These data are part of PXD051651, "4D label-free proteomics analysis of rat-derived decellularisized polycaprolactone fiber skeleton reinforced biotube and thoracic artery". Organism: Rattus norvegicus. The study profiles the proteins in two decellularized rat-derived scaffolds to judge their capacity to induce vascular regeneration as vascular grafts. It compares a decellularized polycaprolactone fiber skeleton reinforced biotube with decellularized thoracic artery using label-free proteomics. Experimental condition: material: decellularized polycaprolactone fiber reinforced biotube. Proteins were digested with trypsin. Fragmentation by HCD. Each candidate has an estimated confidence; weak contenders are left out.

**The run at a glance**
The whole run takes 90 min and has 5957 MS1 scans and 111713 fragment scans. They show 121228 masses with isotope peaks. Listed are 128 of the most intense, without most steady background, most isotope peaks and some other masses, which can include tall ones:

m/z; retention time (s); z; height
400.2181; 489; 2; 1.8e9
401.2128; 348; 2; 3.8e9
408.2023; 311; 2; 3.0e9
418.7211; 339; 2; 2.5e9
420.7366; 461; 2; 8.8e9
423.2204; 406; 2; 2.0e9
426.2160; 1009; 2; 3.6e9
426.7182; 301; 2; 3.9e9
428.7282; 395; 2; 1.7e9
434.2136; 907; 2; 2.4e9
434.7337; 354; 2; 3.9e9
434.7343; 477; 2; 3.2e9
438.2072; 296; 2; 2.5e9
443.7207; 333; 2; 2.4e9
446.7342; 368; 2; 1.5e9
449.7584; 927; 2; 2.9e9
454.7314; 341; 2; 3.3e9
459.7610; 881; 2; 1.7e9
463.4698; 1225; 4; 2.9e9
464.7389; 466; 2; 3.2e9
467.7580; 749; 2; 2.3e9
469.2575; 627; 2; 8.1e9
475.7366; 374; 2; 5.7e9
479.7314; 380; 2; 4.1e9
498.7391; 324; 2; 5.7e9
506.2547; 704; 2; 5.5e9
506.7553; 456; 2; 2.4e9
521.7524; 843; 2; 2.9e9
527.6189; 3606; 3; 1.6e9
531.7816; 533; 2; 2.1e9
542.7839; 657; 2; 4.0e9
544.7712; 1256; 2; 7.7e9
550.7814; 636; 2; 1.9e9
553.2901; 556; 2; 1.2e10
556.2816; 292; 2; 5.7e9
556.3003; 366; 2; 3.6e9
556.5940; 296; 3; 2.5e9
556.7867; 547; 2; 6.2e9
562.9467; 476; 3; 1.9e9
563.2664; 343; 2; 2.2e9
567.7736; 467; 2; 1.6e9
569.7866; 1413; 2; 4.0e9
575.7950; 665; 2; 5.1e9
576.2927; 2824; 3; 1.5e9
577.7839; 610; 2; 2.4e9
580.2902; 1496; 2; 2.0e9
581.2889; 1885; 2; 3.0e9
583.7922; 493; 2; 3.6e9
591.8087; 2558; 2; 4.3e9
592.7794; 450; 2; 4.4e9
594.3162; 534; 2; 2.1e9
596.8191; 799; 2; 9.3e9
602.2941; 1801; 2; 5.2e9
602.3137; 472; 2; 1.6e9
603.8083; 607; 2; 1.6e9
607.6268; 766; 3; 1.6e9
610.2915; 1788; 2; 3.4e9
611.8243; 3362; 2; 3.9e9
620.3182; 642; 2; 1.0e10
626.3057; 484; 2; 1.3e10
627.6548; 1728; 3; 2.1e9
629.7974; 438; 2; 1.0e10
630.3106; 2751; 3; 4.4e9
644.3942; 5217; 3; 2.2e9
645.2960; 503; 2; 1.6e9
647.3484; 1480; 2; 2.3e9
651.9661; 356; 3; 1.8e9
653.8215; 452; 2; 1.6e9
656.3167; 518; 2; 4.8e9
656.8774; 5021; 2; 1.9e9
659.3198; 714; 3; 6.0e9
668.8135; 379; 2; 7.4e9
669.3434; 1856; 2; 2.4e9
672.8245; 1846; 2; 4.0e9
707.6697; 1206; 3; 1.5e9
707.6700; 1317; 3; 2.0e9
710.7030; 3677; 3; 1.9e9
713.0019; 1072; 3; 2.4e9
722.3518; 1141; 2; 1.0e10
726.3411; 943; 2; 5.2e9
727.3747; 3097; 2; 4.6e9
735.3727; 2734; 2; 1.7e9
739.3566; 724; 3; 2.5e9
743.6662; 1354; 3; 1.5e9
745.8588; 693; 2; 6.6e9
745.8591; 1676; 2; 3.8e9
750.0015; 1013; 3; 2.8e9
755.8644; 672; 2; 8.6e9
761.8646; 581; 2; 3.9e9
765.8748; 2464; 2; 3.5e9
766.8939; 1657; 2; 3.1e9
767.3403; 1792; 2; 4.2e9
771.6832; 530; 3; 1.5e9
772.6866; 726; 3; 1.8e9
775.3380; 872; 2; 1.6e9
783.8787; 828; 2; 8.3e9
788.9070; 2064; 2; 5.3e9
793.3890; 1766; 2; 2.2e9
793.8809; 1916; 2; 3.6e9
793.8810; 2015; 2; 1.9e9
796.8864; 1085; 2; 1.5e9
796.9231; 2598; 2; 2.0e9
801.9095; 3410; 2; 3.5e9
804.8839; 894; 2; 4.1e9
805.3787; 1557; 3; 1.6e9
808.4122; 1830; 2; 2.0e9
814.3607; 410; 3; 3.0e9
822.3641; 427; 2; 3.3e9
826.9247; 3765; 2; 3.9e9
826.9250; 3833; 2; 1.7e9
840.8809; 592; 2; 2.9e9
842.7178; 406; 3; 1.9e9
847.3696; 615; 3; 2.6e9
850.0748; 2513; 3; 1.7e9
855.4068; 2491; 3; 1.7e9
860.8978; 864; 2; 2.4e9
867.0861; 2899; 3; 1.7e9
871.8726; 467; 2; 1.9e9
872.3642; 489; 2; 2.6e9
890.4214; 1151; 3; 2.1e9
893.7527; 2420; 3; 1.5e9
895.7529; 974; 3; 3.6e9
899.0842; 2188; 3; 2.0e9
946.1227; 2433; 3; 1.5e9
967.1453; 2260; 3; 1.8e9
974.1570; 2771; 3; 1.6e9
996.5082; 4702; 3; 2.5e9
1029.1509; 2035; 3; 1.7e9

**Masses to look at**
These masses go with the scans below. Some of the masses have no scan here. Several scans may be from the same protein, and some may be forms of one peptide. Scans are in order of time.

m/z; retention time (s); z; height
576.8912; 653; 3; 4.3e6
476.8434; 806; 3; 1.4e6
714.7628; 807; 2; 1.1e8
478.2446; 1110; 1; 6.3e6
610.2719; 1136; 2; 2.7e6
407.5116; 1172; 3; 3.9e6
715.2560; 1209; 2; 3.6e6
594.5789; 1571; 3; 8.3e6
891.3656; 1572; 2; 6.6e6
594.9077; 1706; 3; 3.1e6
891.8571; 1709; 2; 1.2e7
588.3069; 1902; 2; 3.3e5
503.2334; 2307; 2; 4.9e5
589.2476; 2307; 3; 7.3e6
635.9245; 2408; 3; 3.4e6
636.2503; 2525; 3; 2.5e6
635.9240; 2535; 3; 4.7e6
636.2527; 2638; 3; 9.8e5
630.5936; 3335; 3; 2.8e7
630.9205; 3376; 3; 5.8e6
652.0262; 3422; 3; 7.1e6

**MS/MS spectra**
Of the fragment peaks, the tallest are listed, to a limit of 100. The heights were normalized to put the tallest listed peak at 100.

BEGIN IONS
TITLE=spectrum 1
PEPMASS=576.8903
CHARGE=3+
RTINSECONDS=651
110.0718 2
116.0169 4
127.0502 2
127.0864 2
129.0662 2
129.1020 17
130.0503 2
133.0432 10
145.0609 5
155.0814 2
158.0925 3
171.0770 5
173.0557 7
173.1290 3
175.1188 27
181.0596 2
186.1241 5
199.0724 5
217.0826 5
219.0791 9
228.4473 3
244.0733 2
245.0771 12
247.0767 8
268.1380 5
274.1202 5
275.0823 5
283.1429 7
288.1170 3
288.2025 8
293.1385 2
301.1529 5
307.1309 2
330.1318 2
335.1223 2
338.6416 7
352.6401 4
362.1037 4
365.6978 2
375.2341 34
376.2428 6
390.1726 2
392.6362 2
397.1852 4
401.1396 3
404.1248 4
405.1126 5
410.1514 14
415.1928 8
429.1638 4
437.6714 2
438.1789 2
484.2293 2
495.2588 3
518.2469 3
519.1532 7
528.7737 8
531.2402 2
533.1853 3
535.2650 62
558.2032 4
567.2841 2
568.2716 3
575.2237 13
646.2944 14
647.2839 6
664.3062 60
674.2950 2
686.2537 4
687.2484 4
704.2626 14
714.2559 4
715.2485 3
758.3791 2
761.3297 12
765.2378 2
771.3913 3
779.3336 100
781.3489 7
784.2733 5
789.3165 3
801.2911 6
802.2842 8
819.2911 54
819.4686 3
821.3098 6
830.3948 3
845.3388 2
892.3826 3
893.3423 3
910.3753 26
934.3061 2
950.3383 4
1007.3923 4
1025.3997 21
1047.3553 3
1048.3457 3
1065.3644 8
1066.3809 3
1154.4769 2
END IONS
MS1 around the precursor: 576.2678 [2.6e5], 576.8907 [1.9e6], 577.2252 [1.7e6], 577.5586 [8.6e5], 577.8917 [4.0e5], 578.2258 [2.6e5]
What each peak is: 133.0432 imm C(cam); 145.0609 a2; 158.0925 y1-NH3; 173.0557 b2; 175.1188 y1; 186.1241 internal-GK; 217.0826 internal-ED-CO; 219.0791 internal-DM-CO; 245.0771 internal-ED; 247.0767 internal-DM; 268.1380 y4 2+; 275.0823 internal-NC(cam); 283.1429 b3-H2O; 288.1170 b5 2+; 288.2025 y2; 301.1529 b3; 352.6401 b6 2+; 362.1037 internal-DMD; 375.2341 y3; 390.1726 y6 2+; 397.1852 b4-H2O; 401.1396 b7-H2O 2+; 404.1248 internal-NC(cam)E; 410.1514 b7 2+; 415.1928 b4; 518.2469 y4-NH3; 519.1532 internal-NC(cam)ED; 533.1853 b9 2+; 535.2650 y4; 558.2032 b5-NH3; 575.2237 b5; 646.2944 y5-H2O; 647.2839 y5-NH3; 664.3062 y5; 686.2537 b6-H2O; 687.2484 b6-NH3; 704.2626 b6; 761.3297 y6-H2O; 779.3336 y6; 801.2911 b7-H2O; 819.2911 b7; 893.3423 y7-NH3; 910.3753 y7; 950.3383 b8; 1007.3923 y8-H2O; 1025.3997 y8; 1047.3553 b9-H2O; 1048.3457 b9-NH3; 1065.3644 b9
Putative IDs:
1) DGKNC(cam)EDMDEC(cam)SIR [99%]

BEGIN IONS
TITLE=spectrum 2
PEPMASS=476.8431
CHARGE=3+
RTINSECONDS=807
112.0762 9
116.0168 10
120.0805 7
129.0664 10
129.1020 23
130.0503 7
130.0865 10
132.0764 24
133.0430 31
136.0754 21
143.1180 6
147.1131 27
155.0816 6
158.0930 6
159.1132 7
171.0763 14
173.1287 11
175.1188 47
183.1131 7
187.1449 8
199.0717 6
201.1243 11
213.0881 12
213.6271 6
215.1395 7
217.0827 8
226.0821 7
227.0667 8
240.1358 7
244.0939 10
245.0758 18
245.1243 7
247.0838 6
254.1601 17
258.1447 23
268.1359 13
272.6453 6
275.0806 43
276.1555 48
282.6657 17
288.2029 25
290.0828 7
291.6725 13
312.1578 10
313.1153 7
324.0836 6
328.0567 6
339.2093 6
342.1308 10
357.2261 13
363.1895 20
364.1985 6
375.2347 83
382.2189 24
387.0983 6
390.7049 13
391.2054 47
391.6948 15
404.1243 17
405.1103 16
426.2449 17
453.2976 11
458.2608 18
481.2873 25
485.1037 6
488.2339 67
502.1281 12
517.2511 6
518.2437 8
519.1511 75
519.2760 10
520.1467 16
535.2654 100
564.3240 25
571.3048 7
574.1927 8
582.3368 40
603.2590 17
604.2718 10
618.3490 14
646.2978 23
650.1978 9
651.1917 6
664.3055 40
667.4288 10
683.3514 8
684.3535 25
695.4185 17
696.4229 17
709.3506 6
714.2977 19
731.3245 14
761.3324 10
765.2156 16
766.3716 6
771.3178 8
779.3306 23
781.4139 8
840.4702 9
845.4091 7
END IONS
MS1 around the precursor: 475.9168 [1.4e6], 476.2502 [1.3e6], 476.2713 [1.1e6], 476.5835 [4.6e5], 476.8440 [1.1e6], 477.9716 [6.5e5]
Relative to scan 1, the neutral mass is about 300.14 Da lighter. Shared peaks include scan 1's y1, y2, y3, y4, y4 2+, y5 and y6. Shifted by that mass: that scan's b5 to 275.0806 (b2 here), b6 to 404.1243 (b3 here), b7 to 519.1511 (b4 here), b8 to 650.1978 (b5 here), b9 to 765.2156 (b6 here).
What each peak is: 133.0430 imm C(cam); 158.0930 y1-NH3; 175.1188 y1; 247.0838 a2; 268.1359 y4 2+; 275.0806 b2; 288.2029 y2; 357.2261 y3-H2O; 375.2347 y3; 387.0983 b3-NH3; 404.1243 b3; 405.1103 internal-C(cam)ED; 502.1281 b4-NH3; 517.2511 y4-H2O; 518.2437 y4-NH3; 519.1511 b4; 535.2654 y4; 646.2978 y5-H2O; 650.1978 b5; 664.3055 y5; 761.3324 y6-H2O; 765.2156 b6; 779.3306 y6
Putative IDs:
1) NC(cam)EDMDEC(cam)SIR [99%]
Likely interfering peptide: RPQVTLQDPDEK (3+, m/z 475.92): 147.1131 y1; 254.1601 b2; 276.1555 y2; 382.2189 b3; 481.2873 b4; 488.2339 y4; 582.3368 b5; 603.2590 y5; 695.4185 b6; 731.3245 y6

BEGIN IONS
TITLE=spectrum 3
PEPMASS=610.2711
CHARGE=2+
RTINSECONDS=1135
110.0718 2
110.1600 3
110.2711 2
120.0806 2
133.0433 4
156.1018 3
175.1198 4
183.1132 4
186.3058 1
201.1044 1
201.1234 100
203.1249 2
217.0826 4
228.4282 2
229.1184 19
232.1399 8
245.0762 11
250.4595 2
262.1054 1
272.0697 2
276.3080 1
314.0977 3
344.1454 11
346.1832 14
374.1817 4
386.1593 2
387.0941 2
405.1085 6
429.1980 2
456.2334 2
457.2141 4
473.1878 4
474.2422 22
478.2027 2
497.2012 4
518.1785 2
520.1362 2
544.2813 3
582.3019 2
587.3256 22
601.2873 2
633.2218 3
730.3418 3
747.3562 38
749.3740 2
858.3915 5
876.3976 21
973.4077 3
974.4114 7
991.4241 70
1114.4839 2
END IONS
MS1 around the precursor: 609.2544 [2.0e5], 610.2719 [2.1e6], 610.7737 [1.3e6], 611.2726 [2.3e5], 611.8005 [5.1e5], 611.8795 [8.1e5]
What each peak is: 133.0433 imm C(cam); 175.1198 y1; 201.1234 a2; 217.0826 internal-DE-CO; 229.1184 b2; 232.1399 y2; 245.0762 internal-DE; 344.1454 b3; 346.1832 y3; 374.1817 y6 2+; 387.0941 internal-DEC(cam)-H2O; 405.1085 internal-DEC(cam); 456.2334 y4-H2O; 457.2141 y4-NH3; 473.1878 b4; 474.2422 y4; 587.3256 y5; 633.2218 b5; 747.3562 y6; 858.3915 y7-H2O; 876.3976 y7; 973.4077 y8-H2O; 991.4241 y8
Putative IDs:
1) DIDEC(cam)LQNGR [99%]

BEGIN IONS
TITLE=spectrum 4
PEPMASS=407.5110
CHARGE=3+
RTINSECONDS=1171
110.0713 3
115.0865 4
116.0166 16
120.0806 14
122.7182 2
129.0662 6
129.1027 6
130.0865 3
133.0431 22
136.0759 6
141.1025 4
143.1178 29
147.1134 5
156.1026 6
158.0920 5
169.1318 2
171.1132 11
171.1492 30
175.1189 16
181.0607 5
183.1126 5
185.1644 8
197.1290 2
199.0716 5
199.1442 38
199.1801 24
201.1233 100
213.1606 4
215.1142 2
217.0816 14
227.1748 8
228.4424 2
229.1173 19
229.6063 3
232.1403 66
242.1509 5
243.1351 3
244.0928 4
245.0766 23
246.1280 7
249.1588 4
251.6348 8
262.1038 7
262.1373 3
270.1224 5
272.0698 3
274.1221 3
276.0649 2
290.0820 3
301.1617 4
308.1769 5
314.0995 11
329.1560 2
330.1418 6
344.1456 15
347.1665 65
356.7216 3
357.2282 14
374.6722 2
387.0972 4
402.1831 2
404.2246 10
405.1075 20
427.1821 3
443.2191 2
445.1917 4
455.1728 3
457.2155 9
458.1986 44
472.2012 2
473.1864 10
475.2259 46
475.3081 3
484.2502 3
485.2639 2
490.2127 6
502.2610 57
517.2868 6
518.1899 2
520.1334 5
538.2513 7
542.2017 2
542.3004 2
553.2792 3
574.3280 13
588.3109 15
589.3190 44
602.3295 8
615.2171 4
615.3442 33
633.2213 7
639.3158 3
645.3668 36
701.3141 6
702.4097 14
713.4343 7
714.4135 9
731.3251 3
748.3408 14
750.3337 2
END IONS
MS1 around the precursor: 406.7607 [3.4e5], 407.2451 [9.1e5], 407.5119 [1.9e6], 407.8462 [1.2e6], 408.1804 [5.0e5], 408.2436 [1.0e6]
Compared with scan 3, the neutral mass is about 0.98 Da heavier. The peaks in common include that scan's b2, b3, b4, b5, y1 and y2. Shifted by that mass, divided by the ion's charge: scan 3's y3 to 347.1665, y4 to 475.2259, y5 to 588.3109, y6 to 748.3408, y6 2+ to 374.6722.
What each peak is: 133.0431 imm C(cam); 158.0920 y1-NH3; 175.1189 y1; 201.1233 a2; 215.1142 y2-NH3; 229.1173 b2; 229.6063 y4-NH3 2+; 232.1403 y2; 329.1560 y3-H2O; 330.1418 y3-NH3; 344.1456 b3; 347.1665 y3; 374.6722 y6 2+; 387.0972 internal-DEC(cam)-H2O; 402.1831 internal-C(cam)LQ; 405.1075 internal-DEC(cam); 445.1917 a4; 455.1728 b4-H2O; 457.2155 y4-H2O; 458.1986 y4-NH3; 473.1864 b4; 475.2259 y4; 518.1899 internal-IDEC(cam); 588.3109 y5; 633.2213 b5; 748.3408 y6
Putative IDs:
1) DIDEC(cam)LQN(deam)GR [99%]

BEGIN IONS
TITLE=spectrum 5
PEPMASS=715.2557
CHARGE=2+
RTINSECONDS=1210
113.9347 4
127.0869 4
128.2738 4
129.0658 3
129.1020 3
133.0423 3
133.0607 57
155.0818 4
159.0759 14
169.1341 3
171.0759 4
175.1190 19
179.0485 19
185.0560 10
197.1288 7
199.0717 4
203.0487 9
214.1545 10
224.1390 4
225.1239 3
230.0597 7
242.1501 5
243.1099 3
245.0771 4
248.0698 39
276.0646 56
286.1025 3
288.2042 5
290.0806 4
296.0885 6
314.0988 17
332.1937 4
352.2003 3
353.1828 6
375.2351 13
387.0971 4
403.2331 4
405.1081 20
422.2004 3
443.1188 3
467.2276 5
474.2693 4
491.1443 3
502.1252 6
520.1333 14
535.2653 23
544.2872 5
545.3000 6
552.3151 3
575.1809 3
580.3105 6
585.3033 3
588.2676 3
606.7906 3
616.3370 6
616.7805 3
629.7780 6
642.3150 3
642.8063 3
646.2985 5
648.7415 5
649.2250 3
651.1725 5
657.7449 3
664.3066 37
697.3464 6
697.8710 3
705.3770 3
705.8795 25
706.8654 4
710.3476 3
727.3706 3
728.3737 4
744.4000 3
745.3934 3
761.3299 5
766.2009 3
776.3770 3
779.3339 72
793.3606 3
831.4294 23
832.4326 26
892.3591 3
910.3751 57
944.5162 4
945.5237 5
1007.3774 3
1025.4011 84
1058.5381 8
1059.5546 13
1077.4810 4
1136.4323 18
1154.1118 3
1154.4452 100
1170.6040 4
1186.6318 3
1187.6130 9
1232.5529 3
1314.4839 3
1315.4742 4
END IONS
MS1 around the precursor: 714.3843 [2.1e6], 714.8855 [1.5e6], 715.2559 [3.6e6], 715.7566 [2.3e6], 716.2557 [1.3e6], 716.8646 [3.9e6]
Relative to scan 2, the neutral mass is about 0.99 Da heavier. The peaks in common include scan 2's y1, y2, y3, y4, y5 and y6. Moved by the same mass: that scan's b2 to 276.0646, b3 to 405.1081, b4 to 520.1333, b5 to 651.1725, b6 to 766.2009.
What each peak is: 133.0423 imm C(cam); 175.1190 y1; 245.0771 internal-ED; 248.0698 a2; 276.0646 b2; 288.2042 y2; 290.0806 internal-C(cam)E; 375.2351 y3; 387.0971 b3-H2O; 405.1081 b3; 491.1443 internal-EDMD; 502.1252 b4-H2O; 520.1333 b4; 535.2653 y4; 646.2985 y5-H2O; 648.7415 y10-H2O 2+; 649.2250 y10-NH3 2+; 651.1725 b5; 657.7449 y10 2+; 664.3066 y5; 761.3299 y6-H2O; 766.2009 b6; 779.3339 y6; 892.3591 y7-H2O; 910.3751 y7; 1025.4011 y8; 1136.4323 y9-H2O; 1154.4452 y9; 1314.4839 y10
Putative IDs:
1) N(deam)C(cam)EDMDEC(cam)SIR [99%]

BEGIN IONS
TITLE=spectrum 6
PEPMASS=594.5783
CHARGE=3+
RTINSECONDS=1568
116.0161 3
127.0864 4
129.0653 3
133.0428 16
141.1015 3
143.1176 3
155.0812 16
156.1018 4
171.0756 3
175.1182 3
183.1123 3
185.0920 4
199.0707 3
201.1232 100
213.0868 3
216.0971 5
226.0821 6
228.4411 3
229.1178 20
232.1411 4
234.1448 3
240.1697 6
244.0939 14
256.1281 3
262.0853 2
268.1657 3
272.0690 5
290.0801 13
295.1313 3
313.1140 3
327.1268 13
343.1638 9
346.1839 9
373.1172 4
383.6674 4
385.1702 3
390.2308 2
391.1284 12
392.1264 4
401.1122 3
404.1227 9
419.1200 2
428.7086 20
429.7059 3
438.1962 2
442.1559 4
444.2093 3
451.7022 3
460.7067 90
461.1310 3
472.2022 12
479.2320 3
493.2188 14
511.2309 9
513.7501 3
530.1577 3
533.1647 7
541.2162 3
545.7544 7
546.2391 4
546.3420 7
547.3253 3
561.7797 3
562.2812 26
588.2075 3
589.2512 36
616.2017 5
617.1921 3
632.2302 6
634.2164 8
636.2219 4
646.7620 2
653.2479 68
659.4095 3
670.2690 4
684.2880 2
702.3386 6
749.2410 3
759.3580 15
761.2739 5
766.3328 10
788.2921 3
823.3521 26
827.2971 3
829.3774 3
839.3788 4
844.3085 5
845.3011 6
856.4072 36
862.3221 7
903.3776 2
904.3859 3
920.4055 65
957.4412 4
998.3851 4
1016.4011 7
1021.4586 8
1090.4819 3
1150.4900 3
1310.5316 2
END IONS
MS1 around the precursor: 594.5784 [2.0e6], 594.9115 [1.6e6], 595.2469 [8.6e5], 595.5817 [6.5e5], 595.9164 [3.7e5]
What each peak is: 127.0864 internal-PG-CO; 133.0428 imm C(cam); 155.0812 internal-PG; 175.1182 y1; 201.1232 a2; 216.0971 internal-NE-CO; 226.0821 internal-NE-H2O; 229.1178 b2; 232.1411 y2; 244.0939 internal-NE; 256.1281 internal-TPG; 262.0853 internal-M(ox)N; 268.1657 internal-PGI; 272.0690 internal-EC(cam)-H2O; 290.0801 internal-EC(cam); 295.1313 y5-CH4SO 2+; 327.1268 y5 2+; 343.1638 b3; 346.1839 y3; 373.1172 internal-C(cam)ET-H2O; 383.6674 y6 2+; 385.1702 internal-ETPG; 391.1284 internal-C(cam)ET; 401.1122 internal-EC(cam)E-H2O; 404.1227 internal-NEC(cam); 419.1200 internal-EC(cam)E; 428.7086 y8-CH4SO 2+; 444.2093 a4; 460.7067 y8 2+; 472.2022 b4; 479.2320 y9-CH4SO 2+; 493.2188 y4; 511.2309 y9 2+; 533.1647 internal-NEC(cam)E; 589.2512 y5-CH4SO; 632.2302 b5; 636.2219 y5-NH3; 646.7620 y11-H2O 2+; 653.2479 y5; 702.3386 y6-CH4SO; 759.3580 y7-CH4SO; 761.2739 b6; 766.3328 y6; 823.3521 y7; 844.3085 b7-H2O; 845.3011 b7-NH3; 856.4072 y8-CH4SO; 862.3221 b7; 903.3776 y8-NH3; 904.3859 y8-NH3 isotope; 920.4055 y8; 998.3851 b9-H2O; 1016.4011 b9; 1021.4586 y9; 1150.4900 y10; 1310.5316 y11
Putative IDs:
1) DINEC(cam)ETPGIC(cam)M(ox)NGR [99%]

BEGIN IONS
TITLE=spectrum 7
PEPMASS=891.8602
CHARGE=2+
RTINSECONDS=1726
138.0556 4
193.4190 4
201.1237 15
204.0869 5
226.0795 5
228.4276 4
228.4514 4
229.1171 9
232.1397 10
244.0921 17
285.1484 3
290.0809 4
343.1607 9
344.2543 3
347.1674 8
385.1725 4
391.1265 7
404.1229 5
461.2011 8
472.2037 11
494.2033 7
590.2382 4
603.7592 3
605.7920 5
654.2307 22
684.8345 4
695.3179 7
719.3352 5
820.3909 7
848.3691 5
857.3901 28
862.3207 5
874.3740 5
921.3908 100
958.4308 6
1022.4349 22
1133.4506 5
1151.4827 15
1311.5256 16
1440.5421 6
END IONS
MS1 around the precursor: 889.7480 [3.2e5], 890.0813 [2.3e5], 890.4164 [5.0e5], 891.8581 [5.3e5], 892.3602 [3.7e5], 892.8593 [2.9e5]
Relative to scan 6, the neutral mass is about 0.99 Da heavier. Shared peaks include scan 6's b2, b3, b4, b7 and y2. Moved by the same mass, divided by the ion's charge: that scan's y3 to 347.1674, y4 to 494.2033, y5 to 654.2307, y8 to 921.3908, y8 2+ to 461.2011.
What each peak is: 201.1237 a2; 229.1171 b2; 232.1397 y2; 244.0921 internal-NE; 290.0809 internal-EC(cam); 343.1607 b3; 347.1674 y3; 385.1725 internal-ETPG; 391.1265 internal-C(cam)ET; 404.1229 internal-NEC(cam); 461.2011 y8 2+; 472.2037 b4; 494.2033 y4; 590.2382 y5-CH4SO; 654.2307 y5; 857.3901 y8-CH4SO; 862.3207 b7; 921.3908 y8; 1022.4349 y9; 1151.4827 y10; 1311.5256 y11; 1440.5421 y12
Putative IDs:
1) DINEC(cam)ETPGIC(cam)M(ox)N(deam)GR [98%]

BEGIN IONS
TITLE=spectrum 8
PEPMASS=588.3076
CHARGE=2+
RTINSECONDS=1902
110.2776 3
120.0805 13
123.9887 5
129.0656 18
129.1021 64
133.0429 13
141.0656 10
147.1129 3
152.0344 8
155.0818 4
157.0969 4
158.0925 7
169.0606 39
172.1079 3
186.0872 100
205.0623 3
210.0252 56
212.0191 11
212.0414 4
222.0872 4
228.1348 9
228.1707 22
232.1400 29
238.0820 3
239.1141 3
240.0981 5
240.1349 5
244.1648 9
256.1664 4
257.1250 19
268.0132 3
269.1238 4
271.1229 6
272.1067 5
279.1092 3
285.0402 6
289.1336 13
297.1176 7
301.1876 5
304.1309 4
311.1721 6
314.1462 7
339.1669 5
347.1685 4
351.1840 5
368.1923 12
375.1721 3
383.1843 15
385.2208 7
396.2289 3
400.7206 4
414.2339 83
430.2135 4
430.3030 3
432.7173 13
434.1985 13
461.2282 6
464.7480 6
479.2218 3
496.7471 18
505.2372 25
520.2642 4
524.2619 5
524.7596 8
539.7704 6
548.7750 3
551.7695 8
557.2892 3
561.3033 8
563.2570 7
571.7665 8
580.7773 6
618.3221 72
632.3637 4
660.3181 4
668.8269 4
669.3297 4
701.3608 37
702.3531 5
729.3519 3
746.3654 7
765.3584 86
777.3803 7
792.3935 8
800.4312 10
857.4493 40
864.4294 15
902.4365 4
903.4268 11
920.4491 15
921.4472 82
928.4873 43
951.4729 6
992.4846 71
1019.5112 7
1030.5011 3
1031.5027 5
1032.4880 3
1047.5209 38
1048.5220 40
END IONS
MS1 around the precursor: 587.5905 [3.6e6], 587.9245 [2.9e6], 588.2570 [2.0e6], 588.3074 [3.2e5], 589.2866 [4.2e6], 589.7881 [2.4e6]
What each peak is: 120.0805 imm F; 158.0925 y1-NH3; 232.1400 y2; 347.1685 y3; 434.1985 y4; 505.2372 y5; 524.2619 y10 2+; 618.3221 y6; 729.3519 y7-NH3; 746.3654 y7; 1030.5011 y10-NH3; 1047.5209 y10; 1048.5220 y10 isotope
Putative IDs:
1) KPGFQLASDGR [90%]

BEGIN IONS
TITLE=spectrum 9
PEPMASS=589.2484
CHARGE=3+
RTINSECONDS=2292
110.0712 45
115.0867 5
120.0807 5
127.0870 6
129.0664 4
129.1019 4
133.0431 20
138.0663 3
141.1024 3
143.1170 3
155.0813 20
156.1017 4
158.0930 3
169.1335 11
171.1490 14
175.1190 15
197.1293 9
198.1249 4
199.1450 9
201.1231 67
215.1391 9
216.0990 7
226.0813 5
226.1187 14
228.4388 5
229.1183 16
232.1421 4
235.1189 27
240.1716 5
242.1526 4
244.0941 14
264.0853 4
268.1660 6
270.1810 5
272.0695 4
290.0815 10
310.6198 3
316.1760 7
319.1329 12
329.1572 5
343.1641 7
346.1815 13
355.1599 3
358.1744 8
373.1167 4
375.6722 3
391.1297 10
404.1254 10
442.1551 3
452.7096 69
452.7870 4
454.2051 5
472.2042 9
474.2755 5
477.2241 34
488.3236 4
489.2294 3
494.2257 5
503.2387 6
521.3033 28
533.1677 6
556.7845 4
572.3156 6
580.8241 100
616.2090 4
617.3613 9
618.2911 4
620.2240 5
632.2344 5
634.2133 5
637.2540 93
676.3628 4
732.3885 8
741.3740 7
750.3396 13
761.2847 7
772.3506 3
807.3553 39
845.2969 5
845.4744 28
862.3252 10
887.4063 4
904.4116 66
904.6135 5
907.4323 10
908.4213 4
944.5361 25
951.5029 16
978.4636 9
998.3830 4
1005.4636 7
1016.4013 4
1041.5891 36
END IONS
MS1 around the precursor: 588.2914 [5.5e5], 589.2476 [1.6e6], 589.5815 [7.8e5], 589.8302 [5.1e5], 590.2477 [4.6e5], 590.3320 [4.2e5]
Against scan 6, this peptide measures about 15.99 Da lighter. Shared peaks include scan 6's b4, b5, b6, b7, b9, y1, y2 and y3. Shifted by that mass, divided by the ion's charge: scan 6's y4 to 477.2241, y5 to 637.2540, y5 2+ to 319.1329, y6 to 750.3396, y6 2+ to 375.6722.
What each peak is: 127.0870 internal-PG-CO; 133.0431 imm C(cam); 155.0813 internal-PG; 158.0930 y1-NH3; 175.1190 y1; 201.1231 a2; 216.0990 internal-NE-CO; 226.0813 internal-NE-H2O; 229.1183 b2; 232.1421 y2; 244.0941 internal-NE; 268.1660 internal-PGI; 272.0695 internal-EC(cam)-H2O; 290.0815 internal-EC(cam); 310.6198 y5-NH3 2+; 319.1329 y5 2+; 329.1572 y3-NH3; 343.1641 b3; 346.1815 y3; 373.1167 internal-C(cam)ET-H2O; 375.6722 y6 2+; 391.1297 internal-C(cam)ET; 404.1254 internal-NEC(cam); 452.7096 y8 2+; 472.2042 b4; 477.2241 y4; 494.2257 y9-H2O 2+; 503.2387 y9 2+; 533.1677 internal-NEC(cam)E; 620.2240 y5-NH3; 632.2344 b5; 637.2540 y5; 750.3396 y6; 761.2847 b6; 807.3553 y7; 845.2969 b7-NH3; 862.3252 b7; 904.4116 y8; 998.3830 b9-H2O; 1005.4636 y9; 1016.4013 b9
Putative IDs:
1) DINEC(cam)ETPGIC(cam)MNGR [99%]
Likely interfering peptide: HPVLDESLIR (2+, m/z 589.83): 235.1189 b2; 617.3613 y5; 732.3885 y6; 845.4744 y7; 944.5361 y8; 1041.5891 y9

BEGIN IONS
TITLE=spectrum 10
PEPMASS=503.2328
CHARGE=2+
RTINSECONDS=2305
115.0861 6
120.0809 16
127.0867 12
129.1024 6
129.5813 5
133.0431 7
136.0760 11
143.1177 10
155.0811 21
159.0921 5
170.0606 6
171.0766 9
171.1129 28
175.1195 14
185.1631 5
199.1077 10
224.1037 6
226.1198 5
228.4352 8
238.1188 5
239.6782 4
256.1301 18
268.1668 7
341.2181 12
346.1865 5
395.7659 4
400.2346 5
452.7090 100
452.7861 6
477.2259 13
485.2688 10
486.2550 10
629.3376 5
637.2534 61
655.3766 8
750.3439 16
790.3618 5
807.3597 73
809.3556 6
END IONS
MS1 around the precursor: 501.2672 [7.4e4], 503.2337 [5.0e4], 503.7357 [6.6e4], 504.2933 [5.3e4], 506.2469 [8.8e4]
Relative to scan 9, this peptide measures about 760.27 Da lighter. The two peak together, so the shorter may have broken off the longer in the ion source. The peaks in common include scan 9's y1, y3, y4, y5, y6, y7 and y8 2+. Shifted by that mass: that scan's b9 to 256.1301 (b3 here).
What each peak is: 127.0867 internal-PG-CO; 133.0431 imm C(cam); 155.0811 internal-PG; 171.1129 a2; 175.1195 y1; 199.1077 b2; 238.1188 b3-H2O; 256.1301 b3; 268.1668 internal-PGI; 346.1865 y3; 452.7090 y8 2+; 477.2259 y4; 637.2534 y5; 750.3439 y6; 807.3597 y7
Putative IDs:
1) TPGIC(cam)MNGR [99%]

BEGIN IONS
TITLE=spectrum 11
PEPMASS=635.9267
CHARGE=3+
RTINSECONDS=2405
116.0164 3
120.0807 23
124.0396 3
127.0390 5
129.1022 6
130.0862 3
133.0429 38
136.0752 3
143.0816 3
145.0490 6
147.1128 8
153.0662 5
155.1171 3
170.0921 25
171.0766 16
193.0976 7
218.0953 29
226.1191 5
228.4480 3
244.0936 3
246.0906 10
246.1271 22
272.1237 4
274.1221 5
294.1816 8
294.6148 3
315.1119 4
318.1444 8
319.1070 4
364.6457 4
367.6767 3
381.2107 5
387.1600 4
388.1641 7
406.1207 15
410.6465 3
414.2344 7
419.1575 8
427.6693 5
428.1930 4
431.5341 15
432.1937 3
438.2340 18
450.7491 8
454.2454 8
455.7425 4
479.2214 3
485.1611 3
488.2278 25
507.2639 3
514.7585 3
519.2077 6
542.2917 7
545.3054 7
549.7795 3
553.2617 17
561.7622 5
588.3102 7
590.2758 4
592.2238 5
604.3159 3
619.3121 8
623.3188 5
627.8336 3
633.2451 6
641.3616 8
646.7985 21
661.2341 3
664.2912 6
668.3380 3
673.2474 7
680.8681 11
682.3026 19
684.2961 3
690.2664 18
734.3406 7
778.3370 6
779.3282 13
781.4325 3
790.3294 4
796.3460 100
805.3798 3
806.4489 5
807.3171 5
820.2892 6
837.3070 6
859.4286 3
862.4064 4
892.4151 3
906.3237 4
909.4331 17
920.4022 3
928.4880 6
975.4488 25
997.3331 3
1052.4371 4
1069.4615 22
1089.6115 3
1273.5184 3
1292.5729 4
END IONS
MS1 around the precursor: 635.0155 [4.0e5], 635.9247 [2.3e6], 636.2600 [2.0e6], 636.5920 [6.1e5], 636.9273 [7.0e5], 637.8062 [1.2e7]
What each peak is: 120.0807 imm F; 129.1022 y1-H2O; 130.0862 y1-NH3; 133.0429 imm C(cam); 147.1128 y1; 218.0953 a2; 244.0936 internal-NE; 246.0906 b2; 246.1271 internal-C(cam)L-CO; 274.1221 internal-C(cam)L; 294.1816 y2; 319.1070 internal-NGM(ox); 381.2107 y3; 388.1641 internal-C(cam)LN; 406.1207 b3; 432.1937 internal-LNGM(ox); 438.2340 y4; 519.2077 b4; 553.2617 y5; 633.2451 b5; 664.2912 y6-H2O; 673.2474 b6-NH3; 682.3026 y6; 690.2664 b6; 778.3370 y7-H2O; 779.3282 y7-NH3; 796.3460 y7; 837.3070 b7; 892.4151 y8-NH3; 909.4331 y8; 997.3331 b8; 1052.4371 y9-NH3; 1069.4615 y9; 1273.5184 y11
Putative IDs:
1) NMC(cam)LNGM(ox)C(cam)INEDGSFK [99%]

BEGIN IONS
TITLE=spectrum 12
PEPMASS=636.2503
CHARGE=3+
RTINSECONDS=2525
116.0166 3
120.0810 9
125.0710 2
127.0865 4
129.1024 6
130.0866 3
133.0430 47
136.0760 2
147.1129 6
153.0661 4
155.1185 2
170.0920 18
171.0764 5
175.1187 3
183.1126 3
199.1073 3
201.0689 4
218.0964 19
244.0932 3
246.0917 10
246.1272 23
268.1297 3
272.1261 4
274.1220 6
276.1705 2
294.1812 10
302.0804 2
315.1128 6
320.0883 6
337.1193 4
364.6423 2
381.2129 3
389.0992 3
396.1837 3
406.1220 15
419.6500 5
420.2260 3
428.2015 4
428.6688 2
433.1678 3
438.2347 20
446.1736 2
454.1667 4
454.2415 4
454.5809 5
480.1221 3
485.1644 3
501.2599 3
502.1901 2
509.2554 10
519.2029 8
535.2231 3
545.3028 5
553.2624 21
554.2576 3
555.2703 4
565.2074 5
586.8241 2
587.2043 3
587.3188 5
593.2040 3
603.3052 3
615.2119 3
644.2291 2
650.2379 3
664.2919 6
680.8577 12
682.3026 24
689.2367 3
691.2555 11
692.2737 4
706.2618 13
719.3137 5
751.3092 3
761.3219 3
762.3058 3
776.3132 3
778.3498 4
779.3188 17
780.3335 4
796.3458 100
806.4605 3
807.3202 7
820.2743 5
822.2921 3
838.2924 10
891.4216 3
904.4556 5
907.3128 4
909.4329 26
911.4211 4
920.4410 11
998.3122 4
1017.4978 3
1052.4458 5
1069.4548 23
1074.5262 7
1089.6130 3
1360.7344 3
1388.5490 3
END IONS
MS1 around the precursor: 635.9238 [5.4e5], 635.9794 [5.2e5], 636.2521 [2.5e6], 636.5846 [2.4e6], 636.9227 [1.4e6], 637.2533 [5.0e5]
Against scan 11, this peptide measures about 0.97 Da heavier. Shared peaks include scan 11's y2, y3, y4, y5, y6, y7, y8 and y9. Moved by the same mass: that scan's b7 to 838.2924, b8 to 998.3122.
What each peak is: 120.0810 imm F; 129.1024 y1-H2O; 130.0866 y1-NH3; 133.0430 imm C(cam); 147.1129 y1; 218.0964 a2; 244.0932 internal-NE; 246.0917 b2; 246.1272 internal-C(cam)L-CO; 268.1297 y5-H2O 2+; 274.1220 internal-C(cam)L; 276.1705 y2-H2O; 294.1812 y2; 320.0883 internal-N(deam)GM(ox); 381.2129 y3; 389.0992 b3-NH3; 406.1220 b3; 420.2260 y4-H2O; 438.2347 y4; 446.1736 internal-C(cam)LN(deam)G; 480.1221 internal-N(deam)GM(ox)C(cam); 519.2029 b4; 553.2624 y5; 664.2919 y6-H2O; 682.3026 y6; 691.2555 b6; 751.3092 y13 2+; 779.3188 y7-NH3; 796.3458 y7; 820.2743 b7-H2O; 838.2924 b7; 891.4216 y8-H2O; 909.4329 y8; 998.3122 b8; 1052.4458 y9-NH3; 1069.4548 y9; 1388.5490 y12
Putative IDs:
1) NMC(cam)LN(deam)GM(ox)C(cam)INEDGSFK [98%]

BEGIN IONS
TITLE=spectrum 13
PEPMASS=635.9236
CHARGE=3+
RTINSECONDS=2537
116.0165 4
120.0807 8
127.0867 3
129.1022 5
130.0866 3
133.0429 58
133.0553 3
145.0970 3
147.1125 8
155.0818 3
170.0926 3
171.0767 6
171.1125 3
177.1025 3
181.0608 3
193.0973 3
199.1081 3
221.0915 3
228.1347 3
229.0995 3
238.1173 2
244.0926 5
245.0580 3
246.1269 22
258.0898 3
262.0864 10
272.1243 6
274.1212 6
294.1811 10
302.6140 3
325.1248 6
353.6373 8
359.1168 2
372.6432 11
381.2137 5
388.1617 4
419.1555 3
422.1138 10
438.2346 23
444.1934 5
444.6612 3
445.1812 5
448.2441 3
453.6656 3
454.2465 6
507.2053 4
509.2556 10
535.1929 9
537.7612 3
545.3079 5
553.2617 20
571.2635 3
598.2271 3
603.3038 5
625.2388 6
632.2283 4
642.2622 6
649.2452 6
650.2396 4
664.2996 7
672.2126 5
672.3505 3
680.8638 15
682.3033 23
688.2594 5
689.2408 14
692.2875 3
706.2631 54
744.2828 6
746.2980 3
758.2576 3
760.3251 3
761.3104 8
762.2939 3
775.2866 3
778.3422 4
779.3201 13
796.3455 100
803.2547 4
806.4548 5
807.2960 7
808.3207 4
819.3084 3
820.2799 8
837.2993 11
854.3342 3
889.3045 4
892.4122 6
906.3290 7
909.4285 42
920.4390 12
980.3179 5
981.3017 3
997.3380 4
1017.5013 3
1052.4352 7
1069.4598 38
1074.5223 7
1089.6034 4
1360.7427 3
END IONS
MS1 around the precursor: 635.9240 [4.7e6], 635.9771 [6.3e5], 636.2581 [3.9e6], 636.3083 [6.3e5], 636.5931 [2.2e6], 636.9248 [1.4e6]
Same precursor as scan 11, but 2 min later. A modification may sit on another residue here, which would move the fragments between the two sites. Recurring here: that scan's y2, y3, y4, y5, y6, y7, y8 and y9.
What each peak is: 120.0807 imm F; 129.1022 y1-H2O; 130.0866 y1-NH3; 133.0429 imm C(cam); 147.1125 y1; 228.1347 internal-LN; 244.0926 internal-NE; 245.0580 b2-NH3; 246.1269 internal-C(cam)L-CO; 262.0864 b2; 274.1212 internal-C(cam)L; 294.1811 y2; 359.1168 internal-NED; 381.2137 y3; 388.1617 internal-C(cam)LN; 422.1138 b3; 438.2346 y4; 507.2053 a4; 535.1929 b4; 553.2617 y5; 642.2622 b6-CH4SO; 649.2452 b5; 664.2996 y6-H2O; 682.3033 y6; 688.2594 b6-H2O; 689.2408 b6-NH3; 706.2631 b6; 778.3422 y7-H2O; 779.3201 y7-NH3; 796.3455 y7; 820.2799 b7-NH3; 837.2993 b7; 892.4122 y8-NH3; 909.4285 y8; 980.3179 b8-NH3; 997.3380 b8; 1052.4352 y9-NH3; 1069.4598 y9
Putative IDs:
1) NM(ox)C(cam)LNGMC(cam)INEDGSFK [99%]

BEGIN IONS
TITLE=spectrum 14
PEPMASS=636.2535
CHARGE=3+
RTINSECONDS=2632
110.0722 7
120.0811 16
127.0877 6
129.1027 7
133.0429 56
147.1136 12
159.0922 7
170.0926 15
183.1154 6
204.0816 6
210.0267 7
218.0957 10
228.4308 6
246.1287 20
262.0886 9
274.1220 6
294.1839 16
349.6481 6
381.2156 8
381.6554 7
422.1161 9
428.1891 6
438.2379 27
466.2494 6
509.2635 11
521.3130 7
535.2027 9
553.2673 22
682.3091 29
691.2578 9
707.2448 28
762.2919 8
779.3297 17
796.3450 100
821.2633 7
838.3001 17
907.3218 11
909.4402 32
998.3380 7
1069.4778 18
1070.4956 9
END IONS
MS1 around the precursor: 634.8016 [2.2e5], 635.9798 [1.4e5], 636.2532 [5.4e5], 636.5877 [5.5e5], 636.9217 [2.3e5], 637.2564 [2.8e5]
The same precursor as scan 12, but 2 min later. A modification may sit on another residue here, which would move the fragments between the two sites. Recurring here: scan 12's y2, y3, y4, y5, y6, y7, y8 and y9.
What each peak is: 120.0811 imm F; 129.1027 y1-H2O; 133.0429 imm C(cam); 147.1136 y1; 246.1287 internal-C(cam)L-CO; 262.0886 b2; 274.1220 internal-C(cam)L; 294.1839 y2; 381.2156 y3; 422.1161 b3; 438.2379 y4; 535.2027 b4; 553.2673 y5; 682.3091 y6; 707.2448 b6; 779.3297 y7-NH3; 796.3450 y7; 821.2633 b7-NH3; 838.3001 b7; 909.4402 y8; 998.3380 b8; 1069.4778 y9
Putative IDs:
1) NM(ox)C(cam)LN(deam)GMC(cam)INEDGSFK [95%]

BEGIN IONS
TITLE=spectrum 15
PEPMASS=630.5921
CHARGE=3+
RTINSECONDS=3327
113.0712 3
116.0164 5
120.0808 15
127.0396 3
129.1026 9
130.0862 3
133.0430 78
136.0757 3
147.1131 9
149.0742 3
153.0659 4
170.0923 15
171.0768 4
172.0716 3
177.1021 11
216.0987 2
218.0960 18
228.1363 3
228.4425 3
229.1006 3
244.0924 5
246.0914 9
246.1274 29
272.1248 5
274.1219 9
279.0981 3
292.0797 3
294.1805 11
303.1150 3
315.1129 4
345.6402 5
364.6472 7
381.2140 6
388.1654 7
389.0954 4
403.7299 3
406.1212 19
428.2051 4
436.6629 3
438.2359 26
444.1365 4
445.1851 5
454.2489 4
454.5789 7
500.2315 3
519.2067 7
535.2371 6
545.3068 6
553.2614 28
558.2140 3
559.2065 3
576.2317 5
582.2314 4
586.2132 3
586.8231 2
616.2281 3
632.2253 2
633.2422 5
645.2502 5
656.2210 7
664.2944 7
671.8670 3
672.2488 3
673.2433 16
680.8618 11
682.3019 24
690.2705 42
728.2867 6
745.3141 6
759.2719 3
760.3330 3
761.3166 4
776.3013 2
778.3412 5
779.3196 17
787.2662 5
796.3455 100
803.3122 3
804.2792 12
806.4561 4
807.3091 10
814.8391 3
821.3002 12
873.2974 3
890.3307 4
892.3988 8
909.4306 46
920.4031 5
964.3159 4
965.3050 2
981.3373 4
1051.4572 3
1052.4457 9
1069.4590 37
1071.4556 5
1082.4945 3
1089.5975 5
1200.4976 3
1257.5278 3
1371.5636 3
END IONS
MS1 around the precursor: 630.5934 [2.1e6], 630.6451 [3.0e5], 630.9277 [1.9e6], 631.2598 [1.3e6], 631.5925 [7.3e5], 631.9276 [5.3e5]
Relative to scan 13, this peptide measures about 15.99 Da lighter. Shared peaks include scan 13's y2, y3, y4, y5, y6, y7, y8 and y9. Moved by the same mass: scan 13's b2 to 246.0914, b3 to 406.1212, b4 to 519.2067, b5 to 633.2422, b6 to 690.2705.
What each peak is: 120.0808 imm F; 129.1026 y1-H2O; 130.0862 y1-NH3; 133.0430 imm C(cam); 147.1131 y1; 172.0716 internal-NG; 216.0987 internal-NE-CO; 218.0960 a2; 228.1363 internal-LN; 244.0924 internal-NE; 246.0914 b2; 246.1274 internal-C(cam)L-CO; 274.1219 internal-C(cam)L; 292.0797 internal-MC(cam); 294.1805 y2; 381.2140 y3; 388.1654 internal-C(cam)LN; 389.0954 b3-NH3; 406.1212 b3; 438.2359 y4; 445.1851 internal-C(cam)LNG; 519.2067 b4; 535.2371 y9 2+; 553.2614 y5; 616.2281 b5-NH3; 633.2422 b5; 664.2944 y6-H2O; 672.2488 b6-H2O; 673.2433 b6-NH3; 682.3019 y6; 690.2705 b6; 778.3412 y7-H2O; 779.3196 y7-NH3; 796.3455 y7; 803.3122 b7-H2O; 804.2792 b7-NH3; 821.3002 b7; 892.3988 y8-NH3; 909.4306 y8; 964.3159 b8-NH3; 981.3373 b8; 1051.4572 y9-H2O; 1052.4457 y9-NH3; 1069.4590 y9; 1200.4976 y10; 1257.5278 y11; 1371.5636 y12
Putative IDs:
1) NMC(cam)LNGMC(cam)INEDGSFK [99%]

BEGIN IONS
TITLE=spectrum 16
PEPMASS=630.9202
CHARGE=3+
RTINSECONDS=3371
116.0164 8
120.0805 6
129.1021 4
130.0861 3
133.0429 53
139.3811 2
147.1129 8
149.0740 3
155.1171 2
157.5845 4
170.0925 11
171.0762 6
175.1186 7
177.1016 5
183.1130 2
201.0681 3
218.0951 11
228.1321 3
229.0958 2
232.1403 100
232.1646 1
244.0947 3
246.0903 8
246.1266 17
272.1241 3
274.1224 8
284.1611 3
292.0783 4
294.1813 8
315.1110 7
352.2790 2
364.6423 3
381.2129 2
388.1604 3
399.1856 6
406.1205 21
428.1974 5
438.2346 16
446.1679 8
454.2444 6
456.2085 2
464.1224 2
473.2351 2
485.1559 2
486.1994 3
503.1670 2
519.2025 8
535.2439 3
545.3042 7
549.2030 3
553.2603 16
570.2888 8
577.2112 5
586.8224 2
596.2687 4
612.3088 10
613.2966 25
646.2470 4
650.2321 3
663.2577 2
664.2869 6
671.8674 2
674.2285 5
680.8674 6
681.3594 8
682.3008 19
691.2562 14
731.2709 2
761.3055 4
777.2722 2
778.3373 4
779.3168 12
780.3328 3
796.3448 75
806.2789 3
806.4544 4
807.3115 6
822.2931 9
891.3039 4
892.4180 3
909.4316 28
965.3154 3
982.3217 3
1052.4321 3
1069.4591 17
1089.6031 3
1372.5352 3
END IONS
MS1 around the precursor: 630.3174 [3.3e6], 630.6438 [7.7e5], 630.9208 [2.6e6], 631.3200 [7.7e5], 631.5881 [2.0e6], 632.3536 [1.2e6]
Relative to scan 15, the neutral mass is about 0.98 Da heavier. The peaks in common include that scan's y2, y3, y4, y5, y6, y7, y8 and y9. Moved by the same mass: scan 15's b6 to 691.2562, b7 to 822.2931, b8 to 982.3217, y12 to 1372.5352.
What each peak is: 120.0805 imm F; 129.1021 y1-H2O; 130.0861 y1-NH3; 133.0429 imm C(cam); 147.1129 y1; 218.0951 a2; 228.1321 internal-IN; 244.0947 internal-NE; 246.0903 b2; 246.1266 internal-C(cam)L-CO; 274.1224 internal-C(cam)L; 292.0783 internal-MC(cam); 294.1813 y2; 381.2129 y3; 406.1205 b3; 438.2346 y4; 446.1679 internal-C(cam)LN(deam)G; 464.1224 internal-N(deam)GMC(cam); 519.2025 b4; 553.2603 y5; 663.2577 a6; 664.2869 y6-H2O; 674.2285 b6-NH3; 682.3008 y6; 691.2562 b6; 778.3373 y7-H2O; 779.3168 y7-NH3; 796.3448 y7; 822.2931 b7; 909.4316 y8; 982.3217 b8; 1052.4321 y9-NH3; 1069.4591 y9; 1372.5352 y12
Putative IDs:
1) NMC(cam)LN(deam)GMC(cam)INEDGSFK [95%]

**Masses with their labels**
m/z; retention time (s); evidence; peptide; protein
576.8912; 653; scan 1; DGKNC(cam)EDMDEC(cam)SIR; Fbn1
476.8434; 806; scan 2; NC(cam)EDMDEC(cam)SIR; Fbn1
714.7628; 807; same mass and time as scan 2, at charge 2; NC(cam)EDMDEC(cam)SIR; Fbn1
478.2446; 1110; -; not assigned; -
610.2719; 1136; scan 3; DIDEC(cam)LQNGR; Fbn1
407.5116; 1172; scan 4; DIDEC(cam)LQN(deam)GR; Fbn1
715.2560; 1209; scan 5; N(deam)C(cam)EDMDEC(cam)SIR; Fbn1
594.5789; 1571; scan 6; DINEC(cam)ETPGIC(cam)M(ox)NGR; Fbn1
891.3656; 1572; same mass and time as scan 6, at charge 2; DINEC(cam)ETPGIC(cam)M(ox)NGR; Fbn1
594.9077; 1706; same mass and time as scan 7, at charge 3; DINEC(cam)ETPGIC(cam)M(ox)N(deam)GR; Fbn1
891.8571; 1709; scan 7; DINEC(cam)ETPGIC(cam)M(ox)N(deam)GR; Fbn1
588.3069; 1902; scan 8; KPGFQLASDGR; Fbn1
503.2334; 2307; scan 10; TPGIC(cam)MNGR; Fbn1
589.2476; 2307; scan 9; DINEC(cam)ETPGIC(cam)MNGR; Fbn1
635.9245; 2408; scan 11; NMC(cam)LNGM(ox)C(cam)INEDGSFK; Fbn1
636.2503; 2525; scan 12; NMC(cam)LN(deam)GM(ox)C(cam)INEDGSFK; Fbn1
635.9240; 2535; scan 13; NM(ox)C(cam)LNGMC(cam)INEDGSFK; Fbn1
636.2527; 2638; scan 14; NM(ox)C(cam)LN(deam)GMC(cam)INEDGSFK; Fbn1
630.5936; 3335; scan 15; NMC(cam)LNGMC(cam)INEDGSFK; Fbn1
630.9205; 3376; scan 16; NMC(cam)LN(deam)GMC(cam)INEDGSFK; Fbn1
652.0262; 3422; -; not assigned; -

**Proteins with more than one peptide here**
- Scans 1, 2, 3, 4, 5, 6, 7, 8, 9, 10, 11, 12, 13, 14, 15 and 16: 7 peptides of Fibrillin-1 (Fbn1, A6HPX0). These scans cover residues 531-540, 567-596, 600-610 and 614-628 of its 2872 residues.